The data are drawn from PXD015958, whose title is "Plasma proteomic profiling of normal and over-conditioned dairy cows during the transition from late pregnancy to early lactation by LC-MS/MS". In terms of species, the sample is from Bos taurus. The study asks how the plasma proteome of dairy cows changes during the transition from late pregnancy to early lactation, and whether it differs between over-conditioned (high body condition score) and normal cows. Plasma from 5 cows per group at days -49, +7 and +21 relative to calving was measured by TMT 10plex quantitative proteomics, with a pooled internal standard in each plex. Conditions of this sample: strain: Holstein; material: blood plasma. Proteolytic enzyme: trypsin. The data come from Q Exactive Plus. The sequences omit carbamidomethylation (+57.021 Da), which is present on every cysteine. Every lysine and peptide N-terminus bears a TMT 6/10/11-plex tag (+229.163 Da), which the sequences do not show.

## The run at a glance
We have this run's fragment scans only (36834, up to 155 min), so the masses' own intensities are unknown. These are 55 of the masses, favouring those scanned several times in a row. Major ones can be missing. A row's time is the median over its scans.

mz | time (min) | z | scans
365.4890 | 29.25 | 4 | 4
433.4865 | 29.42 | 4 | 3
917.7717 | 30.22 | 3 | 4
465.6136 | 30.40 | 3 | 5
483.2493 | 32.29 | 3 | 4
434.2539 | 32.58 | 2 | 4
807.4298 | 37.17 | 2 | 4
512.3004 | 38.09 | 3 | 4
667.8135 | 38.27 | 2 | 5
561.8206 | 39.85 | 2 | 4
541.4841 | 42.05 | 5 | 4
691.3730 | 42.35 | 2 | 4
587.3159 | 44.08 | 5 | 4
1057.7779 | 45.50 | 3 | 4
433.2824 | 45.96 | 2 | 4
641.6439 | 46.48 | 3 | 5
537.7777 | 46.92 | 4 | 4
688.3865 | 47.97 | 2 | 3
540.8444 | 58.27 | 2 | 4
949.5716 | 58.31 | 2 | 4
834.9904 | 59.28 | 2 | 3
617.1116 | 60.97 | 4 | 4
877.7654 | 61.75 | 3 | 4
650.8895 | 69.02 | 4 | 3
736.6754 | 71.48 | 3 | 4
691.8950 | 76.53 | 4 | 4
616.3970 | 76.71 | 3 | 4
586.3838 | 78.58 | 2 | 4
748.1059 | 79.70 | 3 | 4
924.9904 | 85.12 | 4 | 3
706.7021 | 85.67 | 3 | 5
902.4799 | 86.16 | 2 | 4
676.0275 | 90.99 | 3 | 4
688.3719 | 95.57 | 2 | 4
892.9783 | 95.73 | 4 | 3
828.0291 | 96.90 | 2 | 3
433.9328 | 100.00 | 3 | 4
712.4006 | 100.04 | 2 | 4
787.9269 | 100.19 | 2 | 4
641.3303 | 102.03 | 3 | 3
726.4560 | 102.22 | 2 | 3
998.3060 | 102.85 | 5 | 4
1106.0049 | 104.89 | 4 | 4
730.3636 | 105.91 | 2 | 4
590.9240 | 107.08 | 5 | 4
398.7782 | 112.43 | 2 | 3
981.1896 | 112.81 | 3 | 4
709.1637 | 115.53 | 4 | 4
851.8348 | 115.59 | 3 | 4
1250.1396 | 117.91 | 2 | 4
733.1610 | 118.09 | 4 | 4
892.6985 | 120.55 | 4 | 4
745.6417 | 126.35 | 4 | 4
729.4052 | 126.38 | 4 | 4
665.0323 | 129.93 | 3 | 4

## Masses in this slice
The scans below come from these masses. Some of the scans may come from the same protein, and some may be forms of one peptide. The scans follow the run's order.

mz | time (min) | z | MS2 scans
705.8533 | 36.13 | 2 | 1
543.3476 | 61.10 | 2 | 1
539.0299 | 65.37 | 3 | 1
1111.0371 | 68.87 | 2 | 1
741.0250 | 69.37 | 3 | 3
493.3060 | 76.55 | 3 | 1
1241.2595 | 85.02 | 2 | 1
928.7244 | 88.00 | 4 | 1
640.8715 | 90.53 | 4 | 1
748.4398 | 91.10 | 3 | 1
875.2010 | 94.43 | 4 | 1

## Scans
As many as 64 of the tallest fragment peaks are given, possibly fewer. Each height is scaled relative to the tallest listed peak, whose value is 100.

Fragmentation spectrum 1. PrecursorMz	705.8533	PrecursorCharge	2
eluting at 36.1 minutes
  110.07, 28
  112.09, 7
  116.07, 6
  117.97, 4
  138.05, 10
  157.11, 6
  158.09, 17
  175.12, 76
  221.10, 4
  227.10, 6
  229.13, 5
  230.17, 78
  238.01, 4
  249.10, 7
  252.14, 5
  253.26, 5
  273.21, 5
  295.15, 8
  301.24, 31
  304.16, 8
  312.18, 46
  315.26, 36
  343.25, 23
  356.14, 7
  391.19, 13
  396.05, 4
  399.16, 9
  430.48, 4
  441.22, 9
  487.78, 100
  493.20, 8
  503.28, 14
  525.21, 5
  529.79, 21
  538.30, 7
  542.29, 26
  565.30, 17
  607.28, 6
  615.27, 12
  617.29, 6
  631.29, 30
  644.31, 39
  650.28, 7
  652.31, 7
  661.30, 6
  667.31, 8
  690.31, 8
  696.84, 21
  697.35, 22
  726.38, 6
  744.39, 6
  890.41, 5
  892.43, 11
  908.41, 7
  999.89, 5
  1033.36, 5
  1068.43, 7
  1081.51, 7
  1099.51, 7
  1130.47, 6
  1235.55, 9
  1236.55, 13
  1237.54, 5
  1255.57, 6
First choice: ICP(ox)QPEEHR, 0.75
Protein: Alpha-2-macroglobulin (A2M, Q7SIH1), if the peptide is right
Fragment ions:
  110.07, 28 (Imm-H)
  112.09, 7 (Imm-R-NH3)
  116.07, 6 (?)
  117.97, 4 (?)
  138.05, 10 (?)
  157.11, 6 (y1-H2O)
  158.09, 17 (y1-NH3)
  175.12, 76 (y1)
  221.10, 4 (?)
  227.10, 6 (?)
  229.13, 5 (?)
  230.17, 78 (tag ion)
  238.01, 4 (?)
  249.10, 7 (?)
  252.14, 5 (?)
  253.26, 5 (?)
  273.21, 5 (?)
  295.15, 8 (y2-NH3)
  301.24, 31 (?)
  304.16, 8 (?)
  312.18, 46 (y2)
  315.26, 36 (a1)
  343.25, 23 (b1)
  356.14, 7 (int. PEE)
  391.19, 13 (?)
  396.05, 4 (?)
  399.16, 9 (?)
  430.48, 4 (?)
  441.22, 9 (y3)
  487.78, 100 (?)
  493.20, 8 (int. PEEH)
  503.28, 14 (b2)
  525.21, 5 (?)
  529.79, 21 (?)
  538.30, 7 (?)
  542.29, 26 (?)
  565.30, 17 (?)
  607.28, 6 (?)
  615.27, 12 (?)
  617.29, 6 (?)
  631.29, 30 (?)
  644.31, 39 (?)
  650.28, 7 (y5-NH3)
  652.31, 7 (?)
  661.30, 6 (?)
  667.31, 8 (y5)
  690.31, 8 (?)
  696.84, 21 (parent-H2O++)
  697.35, 22 (parent-H2O++ 13C)
  726.38, 6 (b4-H2O)
  744.39, 6 (b4)
  890.41, 5 (y7-H2O)
  892.43, 11 (?)
  908.41, 7 (y7)
  999.89, 5 (?)
  1033.36, 5 (?)
  1068.43, 7 (?)
  1081.51, 7 (b7-H2O)
  1099.51, 7 (?)
  1130.47, 6 (?)
  1235.55, 9 (?)
  1236.55, 13 (?)
  1237.54, 5 (?)
  1255.57, 6 (?)

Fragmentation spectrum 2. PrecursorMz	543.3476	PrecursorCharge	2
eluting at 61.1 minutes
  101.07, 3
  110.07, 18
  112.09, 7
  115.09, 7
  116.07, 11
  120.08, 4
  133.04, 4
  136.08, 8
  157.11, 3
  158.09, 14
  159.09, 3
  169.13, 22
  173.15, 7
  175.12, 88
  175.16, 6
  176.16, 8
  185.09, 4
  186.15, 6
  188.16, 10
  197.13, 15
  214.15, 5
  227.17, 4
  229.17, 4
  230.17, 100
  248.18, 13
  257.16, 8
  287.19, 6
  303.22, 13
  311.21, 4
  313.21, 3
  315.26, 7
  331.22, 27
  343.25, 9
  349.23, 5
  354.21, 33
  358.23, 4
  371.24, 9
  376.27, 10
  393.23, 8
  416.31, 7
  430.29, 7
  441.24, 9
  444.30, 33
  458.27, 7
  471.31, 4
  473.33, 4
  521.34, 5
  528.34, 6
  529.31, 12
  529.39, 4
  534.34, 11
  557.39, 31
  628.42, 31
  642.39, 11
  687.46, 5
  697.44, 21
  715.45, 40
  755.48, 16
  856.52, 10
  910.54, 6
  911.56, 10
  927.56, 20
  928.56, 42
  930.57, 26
First choice: TLLASPVR, 0.99
Protein: Alpha-2-macroglobulin (A2M, Q7SIH1)
Fragment ions:
  101.07, 3 (?)
  110.07, 18 (?)
  112.09, 7 (Imm-R-NH3)
  115.09, 7 (?)
  116.07, 11 (?)
  120.08, 4 (?)
  133.04, 4 (?)
  136.08, 8 (?)
  157.11, 3 (y1-H2O)
  158.09, 14 (y1-NH3)
  159.09, 3 (?)
  169.13, 22 (int. PV-CO)
  173.15, 7 (?)
  175.12, 88 (y1)
  175.16, 6 (?)
  176.16, 8 (?)
  185.09, 4 (int. SP)
  186.15, 6 (?)
  188.16, 10 (?)
  197.13, 15 (int. PV)
  214.15, 5 (?)
  227.17, 4 (int. LL)
  229.17, 4 (?)
  230.17, 100 (tag ion)
  248.18, 13 (?)
  257.16, 8 (y2-NH3)
  287.19, 6 (?)
  303.22, 13 (a1)
  311.21, 4 (?)
  313.21, 3 (?)
  315.26, 7 (?)
  331.22, 27 (b1)
  343.25, 9 (?)
  349.23, 5 (?)
  354.21, 33 (y3-NH3)
  358.23, 4 (?)
  371.24, 9 (y3)
  376.27, 10 (?)
  393.23, 8 (?)
  416.31, 7 (a2)
  430.29, 7 (?)
  441.24, 9 (y4-NH3)
  444.30, 33 (b2)
  458.27, 7 (y4)
  471.31, 4 (?)
  473.33, 4 (?)
  521.34, 5 (?)
  528.34, 6 (?)
  529.31, 12 (y5)
  529.39, 4 (a3)
  534.34, 11 (parent-H2O++)
  557.39, 31 (b3)
  628.42, 31 (b4)
  642.39, 11 (y6)
  687.46, 5 (a5)
  697.44, 21 (b5-H2O)
  715.45, 40 (b5)
  755.48, 16 (y7)
  856.52, 10 (?)
  910.54, 6 (?)
  911.56, 10 (?)
  927.56, 20 (?)
  928.56, 42 (?)
  930.57, 26 (?)

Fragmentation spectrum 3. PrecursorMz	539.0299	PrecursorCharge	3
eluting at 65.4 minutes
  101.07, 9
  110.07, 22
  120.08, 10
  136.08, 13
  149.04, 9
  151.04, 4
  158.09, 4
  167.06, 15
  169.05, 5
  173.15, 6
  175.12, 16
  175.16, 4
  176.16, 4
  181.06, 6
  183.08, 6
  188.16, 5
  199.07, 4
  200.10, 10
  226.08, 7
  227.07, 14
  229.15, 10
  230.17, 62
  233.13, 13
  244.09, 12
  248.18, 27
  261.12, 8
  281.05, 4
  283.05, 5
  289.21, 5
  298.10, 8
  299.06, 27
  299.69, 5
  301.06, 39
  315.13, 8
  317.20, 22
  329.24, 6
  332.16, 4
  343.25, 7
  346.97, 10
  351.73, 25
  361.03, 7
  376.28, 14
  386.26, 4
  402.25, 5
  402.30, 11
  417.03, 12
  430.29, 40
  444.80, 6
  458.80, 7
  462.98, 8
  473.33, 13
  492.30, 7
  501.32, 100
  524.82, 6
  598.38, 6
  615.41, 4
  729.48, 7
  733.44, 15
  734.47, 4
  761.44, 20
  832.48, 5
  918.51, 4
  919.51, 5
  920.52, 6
First choice: KDTIIKPL, 0.25
Protein: Alpha-2-macroglobulin (A2M, Q7SIH1), if the peptide is right
Fragment ions:
  101.07, 9 (?)
  110.07, 22 (?)
  120.08, 10 (?)
  136.08, 13 (?)
  149.04, 9 (?)
  151.04, 4 (?)
  158.09, 4 (?)
  167.06, 15 (?)
  169.05, 5 (?)
  173.15, 6 (?)
  175.12, 16 (?)
  175.16, 4 (?)
  176.16, 4 (?)
  181.06, 6 (?)
  183.08, 6 (?)
  188.16, 5 (?)
  199.07, 4 (?)
  200.10, 10 (?)
  226.08, 7 (?)
  227.07, 14 (?)
  229.15, 10 (y2)
  230.17, 62 (tag ion)
  233.13, 13 (?)
  244.09, 12 (?)
  248.18, 27 (?)
  261.12, 8 (?)
  281.05, 4 (?)
  283.05, 5 (?)
  289.21, 5 (?)
  298.10, 8 (?)
  299.06, 27 (?)
  299.69, 5 (?)
  301.06, 39 (?)
  315.13, 8 (?)
  317.20, 22 (?)
  329.24, 6 (?)
  332.16, 4 (?)
  343.25, 7 (?)
  346.97, 10 (?)
  351.73, 25 (b2++)
  361.03, 7 (?)
  376.28, 14 (?)
  386.26, 4 (?)
  402.25, 5 (b3++)
  402.30, 11 (?)
  417.03, 12 (?)
  430.29, 40 (?)
  444.80, 6 (?)
  458.80, 7 (b4++)
  462.98, 8 (?)
  473.33, 13 (?)
  492.30, 7 (?)
  501.32, 100 (?)
  524.82, 6 (?)
  598.38, 6 (?)
  615.41, 4 (?)
  729.48, 7 (?)
  733.44, 15 (?)
  734.47, 4 (?)
  761.44, 20 (?)
  832.48, 5 (?)
  918.51, 4 (?)
  919.51, 5 (?)
  920.52, 6 (?)

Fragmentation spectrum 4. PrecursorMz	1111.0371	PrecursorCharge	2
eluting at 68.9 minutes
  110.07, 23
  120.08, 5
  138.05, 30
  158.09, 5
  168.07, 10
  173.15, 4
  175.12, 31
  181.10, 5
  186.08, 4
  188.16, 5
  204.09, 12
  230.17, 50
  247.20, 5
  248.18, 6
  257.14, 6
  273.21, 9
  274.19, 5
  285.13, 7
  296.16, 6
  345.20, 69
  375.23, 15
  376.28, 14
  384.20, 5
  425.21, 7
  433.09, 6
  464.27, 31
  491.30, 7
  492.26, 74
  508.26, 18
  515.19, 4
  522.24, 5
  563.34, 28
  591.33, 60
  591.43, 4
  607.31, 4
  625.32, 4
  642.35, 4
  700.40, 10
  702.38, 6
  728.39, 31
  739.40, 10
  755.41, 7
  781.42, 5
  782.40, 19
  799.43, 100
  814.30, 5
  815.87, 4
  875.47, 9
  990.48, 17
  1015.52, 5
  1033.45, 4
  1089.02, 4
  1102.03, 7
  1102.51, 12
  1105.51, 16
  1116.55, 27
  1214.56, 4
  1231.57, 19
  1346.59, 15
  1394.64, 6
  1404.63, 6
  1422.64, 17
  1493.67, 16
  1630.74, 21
First choice: DFVHFDDTSEPPTETVR, 0.99
Protein: Alpha-2-macroglobulin (A2M, Q7SIH1)
Fragment ions:
  110.07, 23 (Imm-H)
  120.08, 5 (Imm-F)
  138.05, 30 (?)
  158.09, 5 (y1-NH3)
  168.07, 10 (?)
  173.15, 4 (?)
  175.12, 31 (y1)
  181.10, 5 (?)
  186.08, 4 (?)
  188.16, 5 (?)
  204.09, 12 (?)
  230.17, 50 (tag ion)
  247.20, 5 (?)
  248.18, 6 (?)
  257.14, 6 (int. HF-CO)
  273.21, 9 (?)
  274.19, 5 (y2)
  285.13, 7 (int. HF)
  296.16, 6 (int. PPT)
  345.20, 69 (b1)
  375.23, 15 (y3)
  376.28, 14 (?)
  384.20, 5 (int. FVH)
  425.21, 7 (int. EPPT)
  433.09, 6 (?)
  464.27, 31 (a2)
  491.30, 7 (?)
  492.26, 74 (b2)
  508.26, 18 (y9++)
  515.19, 4 (int. HFDD)
  522.24, 5 (?)
  563.34, 28 (a3)
  591.33, 60 (b3)
  591.43, 4 (?)
  607.31, 4 (?)
  625.32, 4 (int. PPTETV)
  642.35, 4 (?)
  700.40, 10 (a4)
  702.38, 6 (y6)
  728.39, 31 (b4)
  739.40, 10 (?)
  755.41, 7 (?)
  781.42, 5 (y7-H2O)
  782.40, 19 (y7-NH3)
  799.43, 100 (y7)
  814.30, 5 (?)
  815.87, 4 (y14++)
  875.47, 9 (b5)
  990.48, 17 (b6)
  1015.52, 5 (y9)
  1033.45, 4 (?)
  1089.02, 4 (?)
  1102.03, 7 (parent-H2O++)
  1102.51, 12 (parent-NH3++)
  1105.51, 16 (b7)
  1116.55, 27 (y10)
  1214.56, 4 (y11-NH3)
  1231.57, 19 (y11)
  1346.59, 15 (y12)
  1394.64, 6 (a10)
  1404.63, 6 (b10-H2O)
  1422.64, 17 (b10)
  1493.67, 16 (y13)
  1630.74, 21 (y14)

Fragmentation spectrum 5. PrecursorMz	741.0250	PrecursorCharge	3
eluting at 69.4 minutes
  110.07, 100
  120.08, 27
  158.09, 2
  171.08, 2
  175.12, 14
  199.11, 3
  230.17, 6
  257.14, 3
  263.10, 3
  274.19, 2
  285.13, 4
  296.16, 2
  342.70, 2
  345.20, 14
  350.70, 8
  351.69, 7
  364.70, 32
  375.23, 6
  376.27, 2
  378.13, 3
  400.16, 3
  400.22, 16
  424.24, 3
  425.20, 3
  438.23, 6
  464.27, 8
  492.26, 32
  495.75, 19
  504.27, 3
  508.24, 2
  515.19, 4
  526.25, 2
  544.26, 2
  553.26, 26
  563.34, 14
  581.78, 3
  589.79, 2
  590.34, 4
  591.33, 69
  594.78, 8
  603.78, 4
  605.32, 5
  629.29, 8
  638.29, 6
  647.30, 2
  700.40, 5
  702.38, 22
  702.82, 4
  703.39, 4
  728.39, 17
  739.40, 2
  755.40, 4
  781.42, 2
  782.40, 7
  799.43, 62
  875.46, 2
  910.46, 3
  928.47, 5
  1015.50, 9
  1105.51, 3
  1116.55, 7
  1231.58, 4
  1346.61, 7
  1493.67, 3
Same neutral mass as scan 4, at another charge. The peaks in common include scan 4's y3, y6, y7, y9, y10, y11, y12 and y13.
First choice: DFVHFDDTSEPPTETVR, 0.99
Protein: Alpha-2-macroglobulin (A2M, Q7SIH1)
Fragment ions:
  110.07, 100 (Imm-H)
  120.08, 27 (Imm-F)
  158.09, 2 (y1-NH3)
  171.08, 2 (?)
  175.12, 14 (y1)
  199.11, 3 (int. PT)
  230.17, 6 (tag ion)
  257.14, 3 (int. HF-CO)
  263.10, 3 (int. FD)
  274.19, 2 (y2)
  285.13, 4 (int. HF)
  296.16, 2 (int. PPT)
  342.70, 2 (?)
  345.20, 14 (b1)
  350.70, 8 (?)
  351.69, 7 (y6++)
  364.70, 32 (b4++)
  375.23, 6 (y3)
  376.27, 2 (?)
  378.13, 3 (int. FDD)
  400.16, 3 (int. HFD)
  400.22, 16 (y7++)
  424.24, 3 (?)
  425.20, 3 (int. EPPT)
  438.23, 6 (b5++)
  464.27, 8 (a2)
  492.26, 32 (b2)
  495.75, 19 (b6++)
  504.27, 3 (y4)
  508.24, 2 (?)
  515.19, 4 (int. HFDD)
  526.25, 2 (int. PPTET)
  544.26, 2 (b7-H2O++)
  553.26, 26 (b7++)
  563.34, 14 (a3)
  581.78, 3 (?)
  589.79, 2 (?)
  590.34, 4 (?)
  591.33, 69 (b3)
  594.78, 8 (b8-H2O++)
  603.78, 4 (b8++)
  605.32, 5 (y5)
  629.29, 8 (?)
  638.29, 6 (b9-H2O++)
  647.30, 2 (b9++)
  700.40, 5 (a4)
  702.38, 22 (y6)
  702.82, 4 (b10-H2O++)
  703.39, 4 (?)
  728.39, 17 (b4)
  739.40, 2 (?)
  755.40, 4 (?)
  781.42, 2 (y7-H2O)
  782.40, 7 (y7-NH3)
  799.43, 62 (y7)
  875.46, 2 (b5)
  910.46, 3 (y8-H2O)
  928.47, 5 (y8)
  1015.50, 9 (y9)
  1105.51, 3 (b7)
  1116.55, 7 (y10)
  1231.58, 4 (y11)
  1346.61, 7 (y12)
  1493.67, 3 (y13)

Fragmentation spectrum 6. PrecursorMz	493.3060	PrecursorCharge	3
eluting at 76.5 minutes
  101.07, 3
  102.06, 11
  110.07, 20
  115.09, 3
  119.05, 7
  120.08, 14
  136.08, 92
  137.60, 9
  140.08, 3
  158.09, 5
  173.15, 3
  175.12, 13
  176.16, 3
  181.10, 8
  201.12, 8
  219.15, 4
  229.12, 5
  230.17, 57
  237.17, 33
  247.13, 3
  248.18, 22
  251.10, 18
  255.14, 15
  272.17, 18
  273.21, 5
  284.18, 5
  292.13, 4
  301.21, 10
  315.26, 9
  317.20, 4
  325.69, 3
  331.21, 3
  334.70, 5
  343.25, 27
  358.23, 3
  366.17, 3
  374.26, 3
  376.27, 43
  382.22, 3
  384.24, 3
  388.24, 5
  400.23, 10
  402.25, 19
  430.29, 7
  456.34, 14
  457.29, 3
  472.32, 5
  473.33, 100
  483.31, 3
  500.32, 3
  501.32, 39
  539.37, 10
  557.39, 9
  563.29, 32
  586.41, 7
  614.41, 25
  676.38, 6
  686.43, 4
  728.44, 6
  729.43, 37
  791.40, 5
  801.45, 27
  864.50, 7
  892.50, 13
First choice: ATVLN(deam)YLPK, 0.99
Protein: Alpha-2-macroglobulin (A2M, Q7SIH1)
Fragment ions:
  101.07, 3 (?)
  102.06, 11 (?)
  110.07, 20 (?)
  115.09, 3 (?)
  119.05, 7 (?)
  120.08, 14 (?)
  136.08, 92 (Imm-Y)
  137.60, 9 (?)
  140.08, 3 (?)
  158.09, 5 (?)
  173.15, 3 (?)
  175.12, 13 (?)
  176.16, 3 (?)
  181.10, 8 (?)
  201.12, 8 (int. TV)
  219.15, 4 (?)
  229.12, 5 (int. LN(deam))
  230.17, 57 (tag ion)
  237.17, 33 (y2++)
  247.13, 3 (?)
  248.18, 22 (?)
  251.10, 18 (?)
  255.14, 15 (?)
  272.17, 18 (?)
  273.21, 5 (a1)
  284.18, 5 (?)
  292.13, 4 (?)
  301.21, 10 (b1)
  315.26, 9 (?)
  317.20, 4 (?)
  325.69, 3 (?)
  331.21, 3 (?)
  334.70, 5 (?)
  343.25, 27 (?)
  358.23, 3 (?)
  366.17, 3 (?)
  374.26, 3 (a2)
  376.27, 43 (y1)
  382.22, 3 (?)
  384.24, 3 (b2-H2O)
  388.24, 5 (?)
  400.23, 10 (?)
  402.25, 19 (b2)
  430.29, 7 (?)
  456.34, 14 (?)
  457.29, 3 (?)
  472.32, 5 (?)
  473.33, 100 (y2)
  483.31, 3 (b3-H2O)
  500.32, 3 (?)
  501.32, 39 (b3)
  539.37, 10 (?)
  557.39, 9 (?)
  563.29, 32 (?)
  586.41, 7 (y3)
  614.41, 25 (b4)
  676.38, 6 (?)
  686.43, 4 (?)
  728.44, 6 (?)
  729.43, 37 (b5)
  791.40, 5 (?)
  801.45, 27 (?)
  864.50, 7 (y5)
  892.50, 13 (b6)

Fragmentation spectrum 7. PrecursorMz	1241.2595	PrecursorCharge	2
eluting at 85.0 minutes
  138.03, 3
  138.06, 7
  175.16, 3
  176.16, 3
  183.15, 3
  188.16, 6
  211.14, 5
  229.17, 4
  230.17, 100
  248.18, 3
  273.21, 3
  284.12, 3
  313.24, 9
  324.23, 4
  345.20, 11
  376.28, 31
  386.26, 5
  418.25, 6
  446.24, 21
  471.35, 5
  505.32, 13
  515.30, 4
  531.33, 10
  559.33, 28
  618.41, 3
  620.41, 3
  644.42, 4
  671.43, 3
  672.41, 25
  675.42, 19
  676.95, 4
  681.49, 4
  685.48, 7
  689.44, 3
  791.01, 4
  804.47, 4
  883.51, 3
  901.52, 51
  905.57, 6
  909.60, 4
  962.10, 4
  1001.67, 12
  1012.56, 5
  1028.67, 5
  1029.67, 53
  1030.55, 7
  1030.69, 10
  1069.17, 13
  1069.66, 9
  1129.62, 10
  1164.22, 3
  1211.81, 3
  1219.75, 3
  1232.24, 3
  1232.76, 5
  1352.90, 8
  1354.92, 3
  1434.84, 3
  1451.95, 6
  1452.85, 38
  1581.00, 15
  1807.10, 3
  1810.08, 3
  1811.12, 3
First choice: DTIIKPLLVEPEGLEK, 0.99
Protein: Alpha-2-macroglobulin (A2M, Q7SIH1)
Fragment ions:
  138.03, 3 (?)
  138.06, 7 (?)
  175.16, 3 (?)
  176.16, 3 (?)
  183.15, 3 (int. PL-CO)
  188.16, 6 (?)
  211.14, 5 (int. PL)
  229.17, 4 (?)
  230.17, 100 (tag ion)
  248.18, 3 (?)
  273.21, 3 (?)
  284.12, 3 (int. PEG)
  313.24, 9 (?)
  324.23, 4 (int. PLL)
  345.20, 11 (b1)
  376.28, 31 (y1)
  386.26, 5 (?)
  418.25, 6 (a2)
  446.24, 21 (b2)
  471.35, 5 (?)
  505.32, 13 (y2)
  515.30, 4 (?)
  531.33, 10 (a3)
  559.33, 28 (b3)
  618.41, 3 (y3)
  620.41, 3 (?)
  644.42, 4 (a4)
  671.43, 3 (?)
  672.41, 25 (b4)
  675.42, 19 (y4)
  676.95, 4 (b8++)
  681.49, 4 (int. IIKP)
  685.48, 7 (int. TIIK)
  689.44, 3 (?)
  791.01, 4 (b10++)
  804.47, 4 (y5)
  883.51, 3 (y6-H2O)
  901.52, 51 (y6)
  905.57, 6 (y12++)
  909.60, 4 (?)
  962.10, 4 (y13++)
  1001.67, 12 (a5)
  1012.56, 5 (y7-H2O)
  1028.67, 5 (?)
  1029.67, 53 (b5)
  1030.55, 7 (y7)
  1030.69, 10 (?)
  1069.17, 13 (y15++)
  1069.66, 9 (?)
  1129.62, 10 (y8)
  1164.22, 3 (?)
  1211.81, 3 (?)
  1219.75, 3 (?)
  1232.24, 3 (parent-H2O++)
  1232.76, 5 (parent-NH3++)
  1352.90, 8 (b8)
  1354.92, 3 (?)
  1434.84, 3 (y11-H2O)
  1451.95, 6 (b9)
  1452.85, 38 (y11)
  1581.00, 15 (b10)
  1807.10, 3 (b12)
  1810.08, 3 (?)
  1811.12, 3 (?)

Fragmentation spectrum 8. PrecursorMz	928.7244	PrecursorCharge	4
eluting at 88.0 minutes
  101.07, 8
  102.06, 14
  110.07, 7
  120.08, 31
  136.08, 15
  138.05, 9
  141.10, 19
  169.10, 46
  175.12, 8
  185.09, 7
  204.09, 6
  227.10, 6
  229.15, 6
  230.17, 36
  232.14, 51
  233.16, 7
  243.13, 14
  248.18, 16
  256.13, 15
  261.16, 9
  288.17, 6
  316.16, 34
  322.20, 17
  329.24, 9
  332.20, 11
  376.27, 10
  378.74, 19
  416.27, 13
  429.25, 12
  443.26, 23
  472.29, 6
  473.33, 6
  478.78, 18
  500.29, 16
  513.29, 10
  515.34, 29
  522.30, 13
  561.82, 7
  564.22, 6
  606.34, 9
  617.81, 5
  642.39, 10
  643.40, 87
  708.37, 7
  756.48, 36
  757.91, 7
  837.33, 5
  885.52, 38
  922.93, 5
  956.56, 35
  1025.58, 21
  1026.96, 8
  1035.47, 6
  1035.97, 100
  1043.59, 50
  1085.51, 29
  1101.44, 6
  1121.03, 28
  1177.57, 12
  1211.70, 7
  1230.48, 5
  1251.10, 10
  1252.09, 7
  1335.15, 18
First choice: VSVQLEASPAFLAVPEKEQETYCICGN(deam)GR, 0.99
Protein: Alpha-2-macroglobulin (A2M, Q7SIH1)
Fragment ions:
  101.07, 8 (Imm-Q)
  102.06, 14 (Imm-E)
  110.07, 7 (?)
  120.08, 31 (Imm-F)
  136.08, 15 (Imm-Y)
  138.05, 9 (?)
  141.10, 19 (int. PA-CO)
  169.10, 46 (int. PA)
  175.12, 8 (y1)
  185.09, 7 (int. SP)
  204.09, 6 (?)
  227.10, 6 (int. PE)
  229.15, 6 (?)
  230.17, 36 (tag ion)
  232.14, 51 (y2)
  233.16, 7 (int. FL-CO)
  243.13, 14 (int. LE)
  248.18, 16 (?)
  256.13, 15 (int. ASP)
  261.16, 9 (int. FL)
  288.17, 6 (?)
  316.16, 34 (int. PAF)
  322.20, 17 (?)
  329.24, 9 (b1)
  332.20, 11 (int. AFL)
  376.27, 10 (?)
  378.74, 19 (?)
  416.27, 13 (b2)
  429.25, 12 (int. PAFL)
  443.26, 23 (?)
  472.29, 6 (?)
  473.33, 6 (?)
  478.78, 18 (?)
  500.29, 16 (int. PAFLA)
  513.29, 10 (?)
  515.34, 29 (b3)
  522.30, 13 (?)
  561.82, 7 (?)
  564.22, 6 (y5)
  606.34, 9 (?)
  617.81, 5 (?)
  642.39, 10 (?)
  643.40, 87 (b4)
  708.37, 7 (?)
  756.48, 36 (b5)
  757.91, 7 (?)
  837.33, 5 (y7)
  885.52, 38 (b6)
  922.93, 5 (y13++)
  956.56, 35 (b7)
  1025.58, 21 (b8-H2O)
  1026.96, 8 (y15-H2O++)
  1035.47, 6 (?)
  1035.97, 100 (y15++)
  1043.59, 50 (b8)
  1085.51, 29 (y16++)
  1101.44, 6 (y9)
  1121.03, 28 (y17++)
  1177.57, 12 (y18++)
  1211.70, 7 (?)
  1230.48, 5 (y10)
  1251.10, 10 (y19++)
  1252.09, 7 (?)
  1335.15, 18 (y21++)

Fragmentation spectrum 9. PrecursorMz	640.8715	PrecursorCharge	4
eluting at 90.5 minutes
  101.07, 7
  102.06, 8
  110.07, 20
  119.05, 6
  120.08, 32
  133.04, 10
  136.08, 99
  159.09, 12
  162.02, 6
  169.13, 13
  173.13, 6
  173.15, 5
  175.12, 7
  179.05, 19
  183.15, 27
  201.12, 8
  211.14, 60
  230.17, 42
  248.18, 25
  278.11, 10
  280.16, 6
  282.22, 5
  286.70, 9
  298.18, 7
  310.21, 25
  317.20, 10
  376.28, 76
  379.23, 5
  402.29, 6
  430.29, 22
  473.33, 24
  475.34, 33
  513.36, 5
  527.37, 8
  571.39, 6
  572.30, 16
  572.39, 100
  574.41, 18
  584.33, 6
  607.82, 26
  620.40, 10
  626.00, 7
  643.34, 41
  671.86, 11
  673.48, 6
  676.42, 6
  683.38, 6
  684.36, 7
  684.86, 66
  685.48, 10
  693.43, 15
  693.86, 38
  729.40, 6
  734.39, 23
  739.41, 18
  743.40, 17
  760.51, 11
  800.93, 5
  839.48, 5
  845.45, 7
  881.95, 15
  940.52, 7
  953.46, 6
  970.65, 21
First choice: MRPEAELSAATVYNLLPVK, 0.99
Protein: Alpha-2-macroglobulin (A2M, Q7SIH1)
Fragment ions:
  101.07, 7 (?)
  102.06, 8 (Imm-E)
  110.07, 20 (?)
  119.05, 6 (?)
  120.08, 32 (?)
  133.04, 10 (?)
  136.08, 99 (Imm-Y)
  159.09, 12 (?)
  162.02, 6 (?)
  169.13, 13 (?)
  173.13, 6 (int. LS-CO)
  173.15, 5 (?)
  175.12, 7 (?)
  179.05, 19 (?)
  183.15, 27 (int. LP-CO)
  201.12, 8 (int. LS)
  211.14, 60 (int. LP)
  230.17, 42 (tag ion)
  248.18, 25 (?)
  278.11, 10 (int. YN)
  280.16, 6 (?)
  282.22, 5 (?)
  286.70, 9 (y3++)
  298.18, 7 (?)
  310.21, 25 (int. LPV)
  317.20, 10 (?)
  376.28, 76 (y1)
  379.23, 5 (?)
  402.29, 6 (?)
  430.29, 22 (?)
  473.33, 24 (?)
  475.34, 33 (y2)
  513.36, 5 (?)
  527.37, 8 (?)
  571.39, 6 (?)
  572.30, 16 (b8++)
  572.39, 100 (y3)
  574.41, 18 (?)
  584.33, 6 (?)
  607.82, 26 (b9++)
  620.40, 10 (?)
  626.00, 7 (?)
  643.34, 41 (b10++)
  671.86, 11 (?)
  673.48, 6 (?)
  676.42, 6 (?)
  683.38, 6 (?)
  684.36, 7 (?)
  684.86, 66 (b11-H2O++)
  685.48, 10 (y4)
  693.43, 15 (?)
  693.86, 38 (b11++)
  729.40, 6 (?)
  734.39, 23 (b12-H2O++)
  739.41, 18 (?)
  743.40, 17 (b4)
  760.51, 11 (?)
  800.93, 5 (?)
  839.48, 5 (?)
  845.45, 7 (?)
  881.95, 15 (b14++)
  940.52, 7 (?)
  953.46, 6 (?)
  970.65, 21 (?)

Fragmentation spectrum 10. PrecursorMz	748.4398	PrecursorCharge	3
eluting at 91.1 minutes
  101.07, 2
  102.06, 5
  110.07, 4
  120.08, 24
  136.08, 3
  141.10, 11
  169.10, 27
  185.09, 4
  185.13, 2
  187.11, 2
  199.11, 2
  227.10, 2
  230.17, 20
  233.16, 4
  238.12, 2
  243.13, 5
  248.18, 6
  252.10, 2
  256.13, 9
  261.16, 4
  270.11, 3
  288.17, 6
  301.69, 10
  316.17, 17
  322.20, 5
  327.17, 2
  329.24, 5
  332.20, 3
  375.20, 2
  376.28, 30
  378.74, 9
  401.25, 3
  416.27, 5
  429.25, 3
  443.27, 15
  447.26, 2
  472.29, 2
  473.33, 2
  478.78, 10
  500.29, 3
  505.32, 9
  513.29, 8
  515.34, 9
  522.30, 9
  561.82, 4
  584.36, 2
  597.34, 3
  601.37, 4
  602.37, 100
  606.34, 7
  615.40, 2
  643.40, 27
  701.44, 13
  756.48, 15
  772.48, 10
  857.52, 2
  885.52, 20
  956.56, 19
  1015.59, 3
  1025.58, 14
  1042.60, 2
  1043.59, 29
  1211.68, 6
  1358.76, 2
Relative to scan 8, this peptide measures about 1468.57 Da lighter. Shared peaks include scan 8's b1, b2, b3, b4, b5, b6, b7 and b8. Shifted by that mass, divided by the ion's charge: scan 8's y15++ to 301.69 (y3++ here).
First choice: VSVQLEASPAFLAVPEK, 0.99
Protein: Alpha-2-macroglobulin (A2M, Q7SIH1)
Fragment ions:
  101.07, 2 (Imm-Q)
  102.06, 5 (Imm-E)
  110.07, 4 (?)
  120.08, 24 (Imm-F)
  136.08, 3 (?)
  141.10, 11 (int. PA-CO)
  169.10, 27 (int. PA)
  185.09, 4 (int. SP)
  185.13, 2 (int. LA)
  187.11, 2 (int. SV)
  199.11, 2 (int. PE-CO)
  227.10, 2 (int. PE)
  230.17, 20 (tag ion)
  233.16, 4 (int. FL-CO)
  238.12, 2 (int. ASP-H2O)
  243.13, 5 (int. LE)
  248.18, 6 (?)
  252.10, 2 (?)
  256.13, 9 (int. ASP)
  261.16, 4 (int. FL)
  270.11, 3 (?)
  288.17, 6 (?)
  301.69, 10 (y3++)
  316.17, 17 (int. PAF)
  322.20, 5 (?)
  327.17, 2 (int. ASPA)
  329.24, 5 (b1)
  332.20, 3 (int. AFL)
  375.20, 2 (?)
  376.28, 30 (y1)
  378.74, 9 (?)
  401.25, 3 (?)
  416.27, 5 (b2)
  429.25, 3 (int. PAFL)
  443.27, 15 (?)
  447.26, 2 (?)
  472.29, 2 (?)
  473.33, 2 (?)
  478.78, 10 (?)
  500.29, 3 (int. PAFLA)
  505.32, 9 (y2)
  513.29, 8 (?)
  515.34, 9 (b3)
  522.30, 9 (?)
  561.82, 4 (?)
  584.36, 2 (y3-H2O)
  597.34, 3 (?)
  601.37, 4 (?)
  602.37, 100 (y3)
  606.34, 7 (?)
  615.40, 2 (a4)
  643.40, 27 (b4)
  701.44, 13 (y4)
  756.48, 15 (b5)
  772.48, 10 (y5)
  857.52, 2 (a6)
  885.52, 20 (b6)
  956.56, 19 (b7)
  1015.59, 3 (a8)
  1025.58, 14 (b8-H2O)
  1042.60, 2 (?)
  1043.59, 29 (b8)
  1211.68, 6 (b10)
  1358.76, 2 (b11)

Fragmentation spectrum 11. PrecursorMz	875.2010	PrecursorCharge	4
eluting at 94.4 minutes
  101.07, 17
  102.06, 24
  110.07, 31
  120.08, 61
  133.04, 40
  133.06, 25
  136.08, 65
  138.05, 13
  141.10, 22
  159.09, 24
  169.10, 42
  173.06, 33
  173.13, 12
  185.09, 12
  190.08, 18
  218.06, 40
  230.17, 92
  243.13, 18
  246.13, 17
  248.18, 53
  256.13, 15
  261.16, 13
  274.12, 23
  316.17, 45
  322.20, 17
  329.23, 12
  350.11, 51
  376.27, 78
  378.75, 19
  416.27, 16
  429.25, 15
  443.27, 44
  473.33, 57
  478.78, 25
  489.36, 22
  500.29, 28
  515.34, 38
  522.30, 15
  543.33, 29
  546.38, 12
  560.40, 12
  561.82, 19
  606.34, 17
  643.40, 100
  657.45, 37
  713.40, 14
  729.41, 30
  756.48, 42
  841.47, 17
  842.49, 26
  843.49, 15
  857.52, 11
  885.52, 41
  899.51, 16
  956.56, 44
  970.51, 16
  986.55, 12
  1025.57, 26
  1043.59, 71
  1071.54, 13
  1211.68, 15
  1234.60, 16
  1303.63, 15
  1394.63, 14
Relative to scan 10, the neutral mass is about 1254.48 Da heavier. Shared peaks include scan 10's b2, b3, b4, b5, b6, b7, b8 and b10.
First choice: VSVQLEASPAFLAVPEKEQETYCICGN, 0.90
Protein: Alpha-2-macroglobulin (A2M, Q7SIH1)
Fragment ions:
  101.07, 17 (Imm-Q)
  102.06, 24 (Imm-E)
  110.07, 31 (?)
  120.08, 61 (Imm-F)
  133.04, 40 (Imm-C(cam))
  133.06, 25 (y1)
  136.08, 65 (Imm-Y)
  138.05, 13 (?)
  141.10, 22 (?)
  159.09, 24 (?)
  169.10, 42 (?)
  173.06, 33 (y2-NH3)
  173.13, 12 (?)
  185.09, 12 (?)
  190.08, 18 (y2)
  218.06, 40 (?)
  230.17, 92 (tag ion)
  243.13, 18 (?)
  246.13, 17 (?)
  248.18, 53 (?)
  256.13, 15 (int. ASP)
  261.16, 13 (?)
  274.12, 23 (?)
  316.17, 45 (int. PAF)
  322.20, 17 (?)
  329.23, 12 (b1)
  350.11, 51 (y3)
  376.27, 78 (?)
  378.75, 19 (?)
  416.27, 16 (b2)
  429.25, 15 (int. PAFL)
  443.27, 44 (?)
  473.33, 57 (?)
  478.78, 25 (?)
  489.36, 22 (?)
  500.29, 28 (int. PAFLA)
  515.34, 38 (b3)
  522.30, 15 (?)
  543.33, 29 (?)
  546.38, 12 (?)
  560.40, 12 (?)
  561.82, 19 (?)
  606.34, 17 (?)
  643.40, 100 (b4)
  657.45, 37 (?)
  713.40, 14 (int. PEKE)
  729.41, 30 (?)
  756.48, 42 (b5)
  841.47, 17 (?)
  842.49, 26 (?)
  843.49, 15 (?)
  857.52, 11 (?)
  885.52, 41 (b6)
  899.51, 16 (?)
  956.56, 44 (b7)
  970.51, 16 (int. PEKEQE)
  986.55, 12 (?)
  1025.57, 26 (b8-H2O)
  1043.59, 71 (b8)
  1071.54, 13 (?)
  1211.68, 15 (b10)
  1234.60, 16 (?)
  1303.63, 15 (?)
  1394.63, 14 (?)

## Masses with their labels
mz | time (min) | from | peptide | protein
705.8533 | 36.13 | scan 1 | ICP(ox)QPEEHR (uncertain) | A2M, if the peptide is right
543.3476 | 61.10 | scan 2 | TLLASPVR | A2M
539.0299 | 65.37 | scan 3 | KDTIIKPL (only a guess) | A2M, if the peptide is right
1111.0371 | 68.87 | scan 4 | DFVHFDDTSEPPTETVR | A2M
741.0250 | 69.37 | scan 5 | DFVHFDDTSEPPTETVR | A2M
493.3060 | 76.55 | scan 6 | ATVLN(deam)YLPK | A2M
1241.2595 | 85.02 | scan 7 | DTIIKPLLVEPEGLEK | A2M
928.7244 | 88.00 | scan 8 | VSVQLEASPAFLAVPEKEQETYCICGN(deam)GR | A2M
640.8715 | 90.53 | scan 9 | MRPEAELSAATVYNLLPVK | A2M
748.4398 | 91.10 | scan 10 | VSVQLEASPAFLAVPEK | A2M
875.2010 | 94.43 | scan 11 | VSVQLEASPAFLAVPEKEQETYCICGN | A2M

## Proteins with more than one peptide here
- Scans 2, 4, 5, 6, 7, 8, 9, 10 and 11: 8 peptides of Alpha-2-macroglobulin (A2M, Q7SIH1). These scans cover residues 607-625, 703-710, 718-734, 814-822, 826-854 and 898-913 of its 1510 residues. Scans 1 and 3 may belong here too.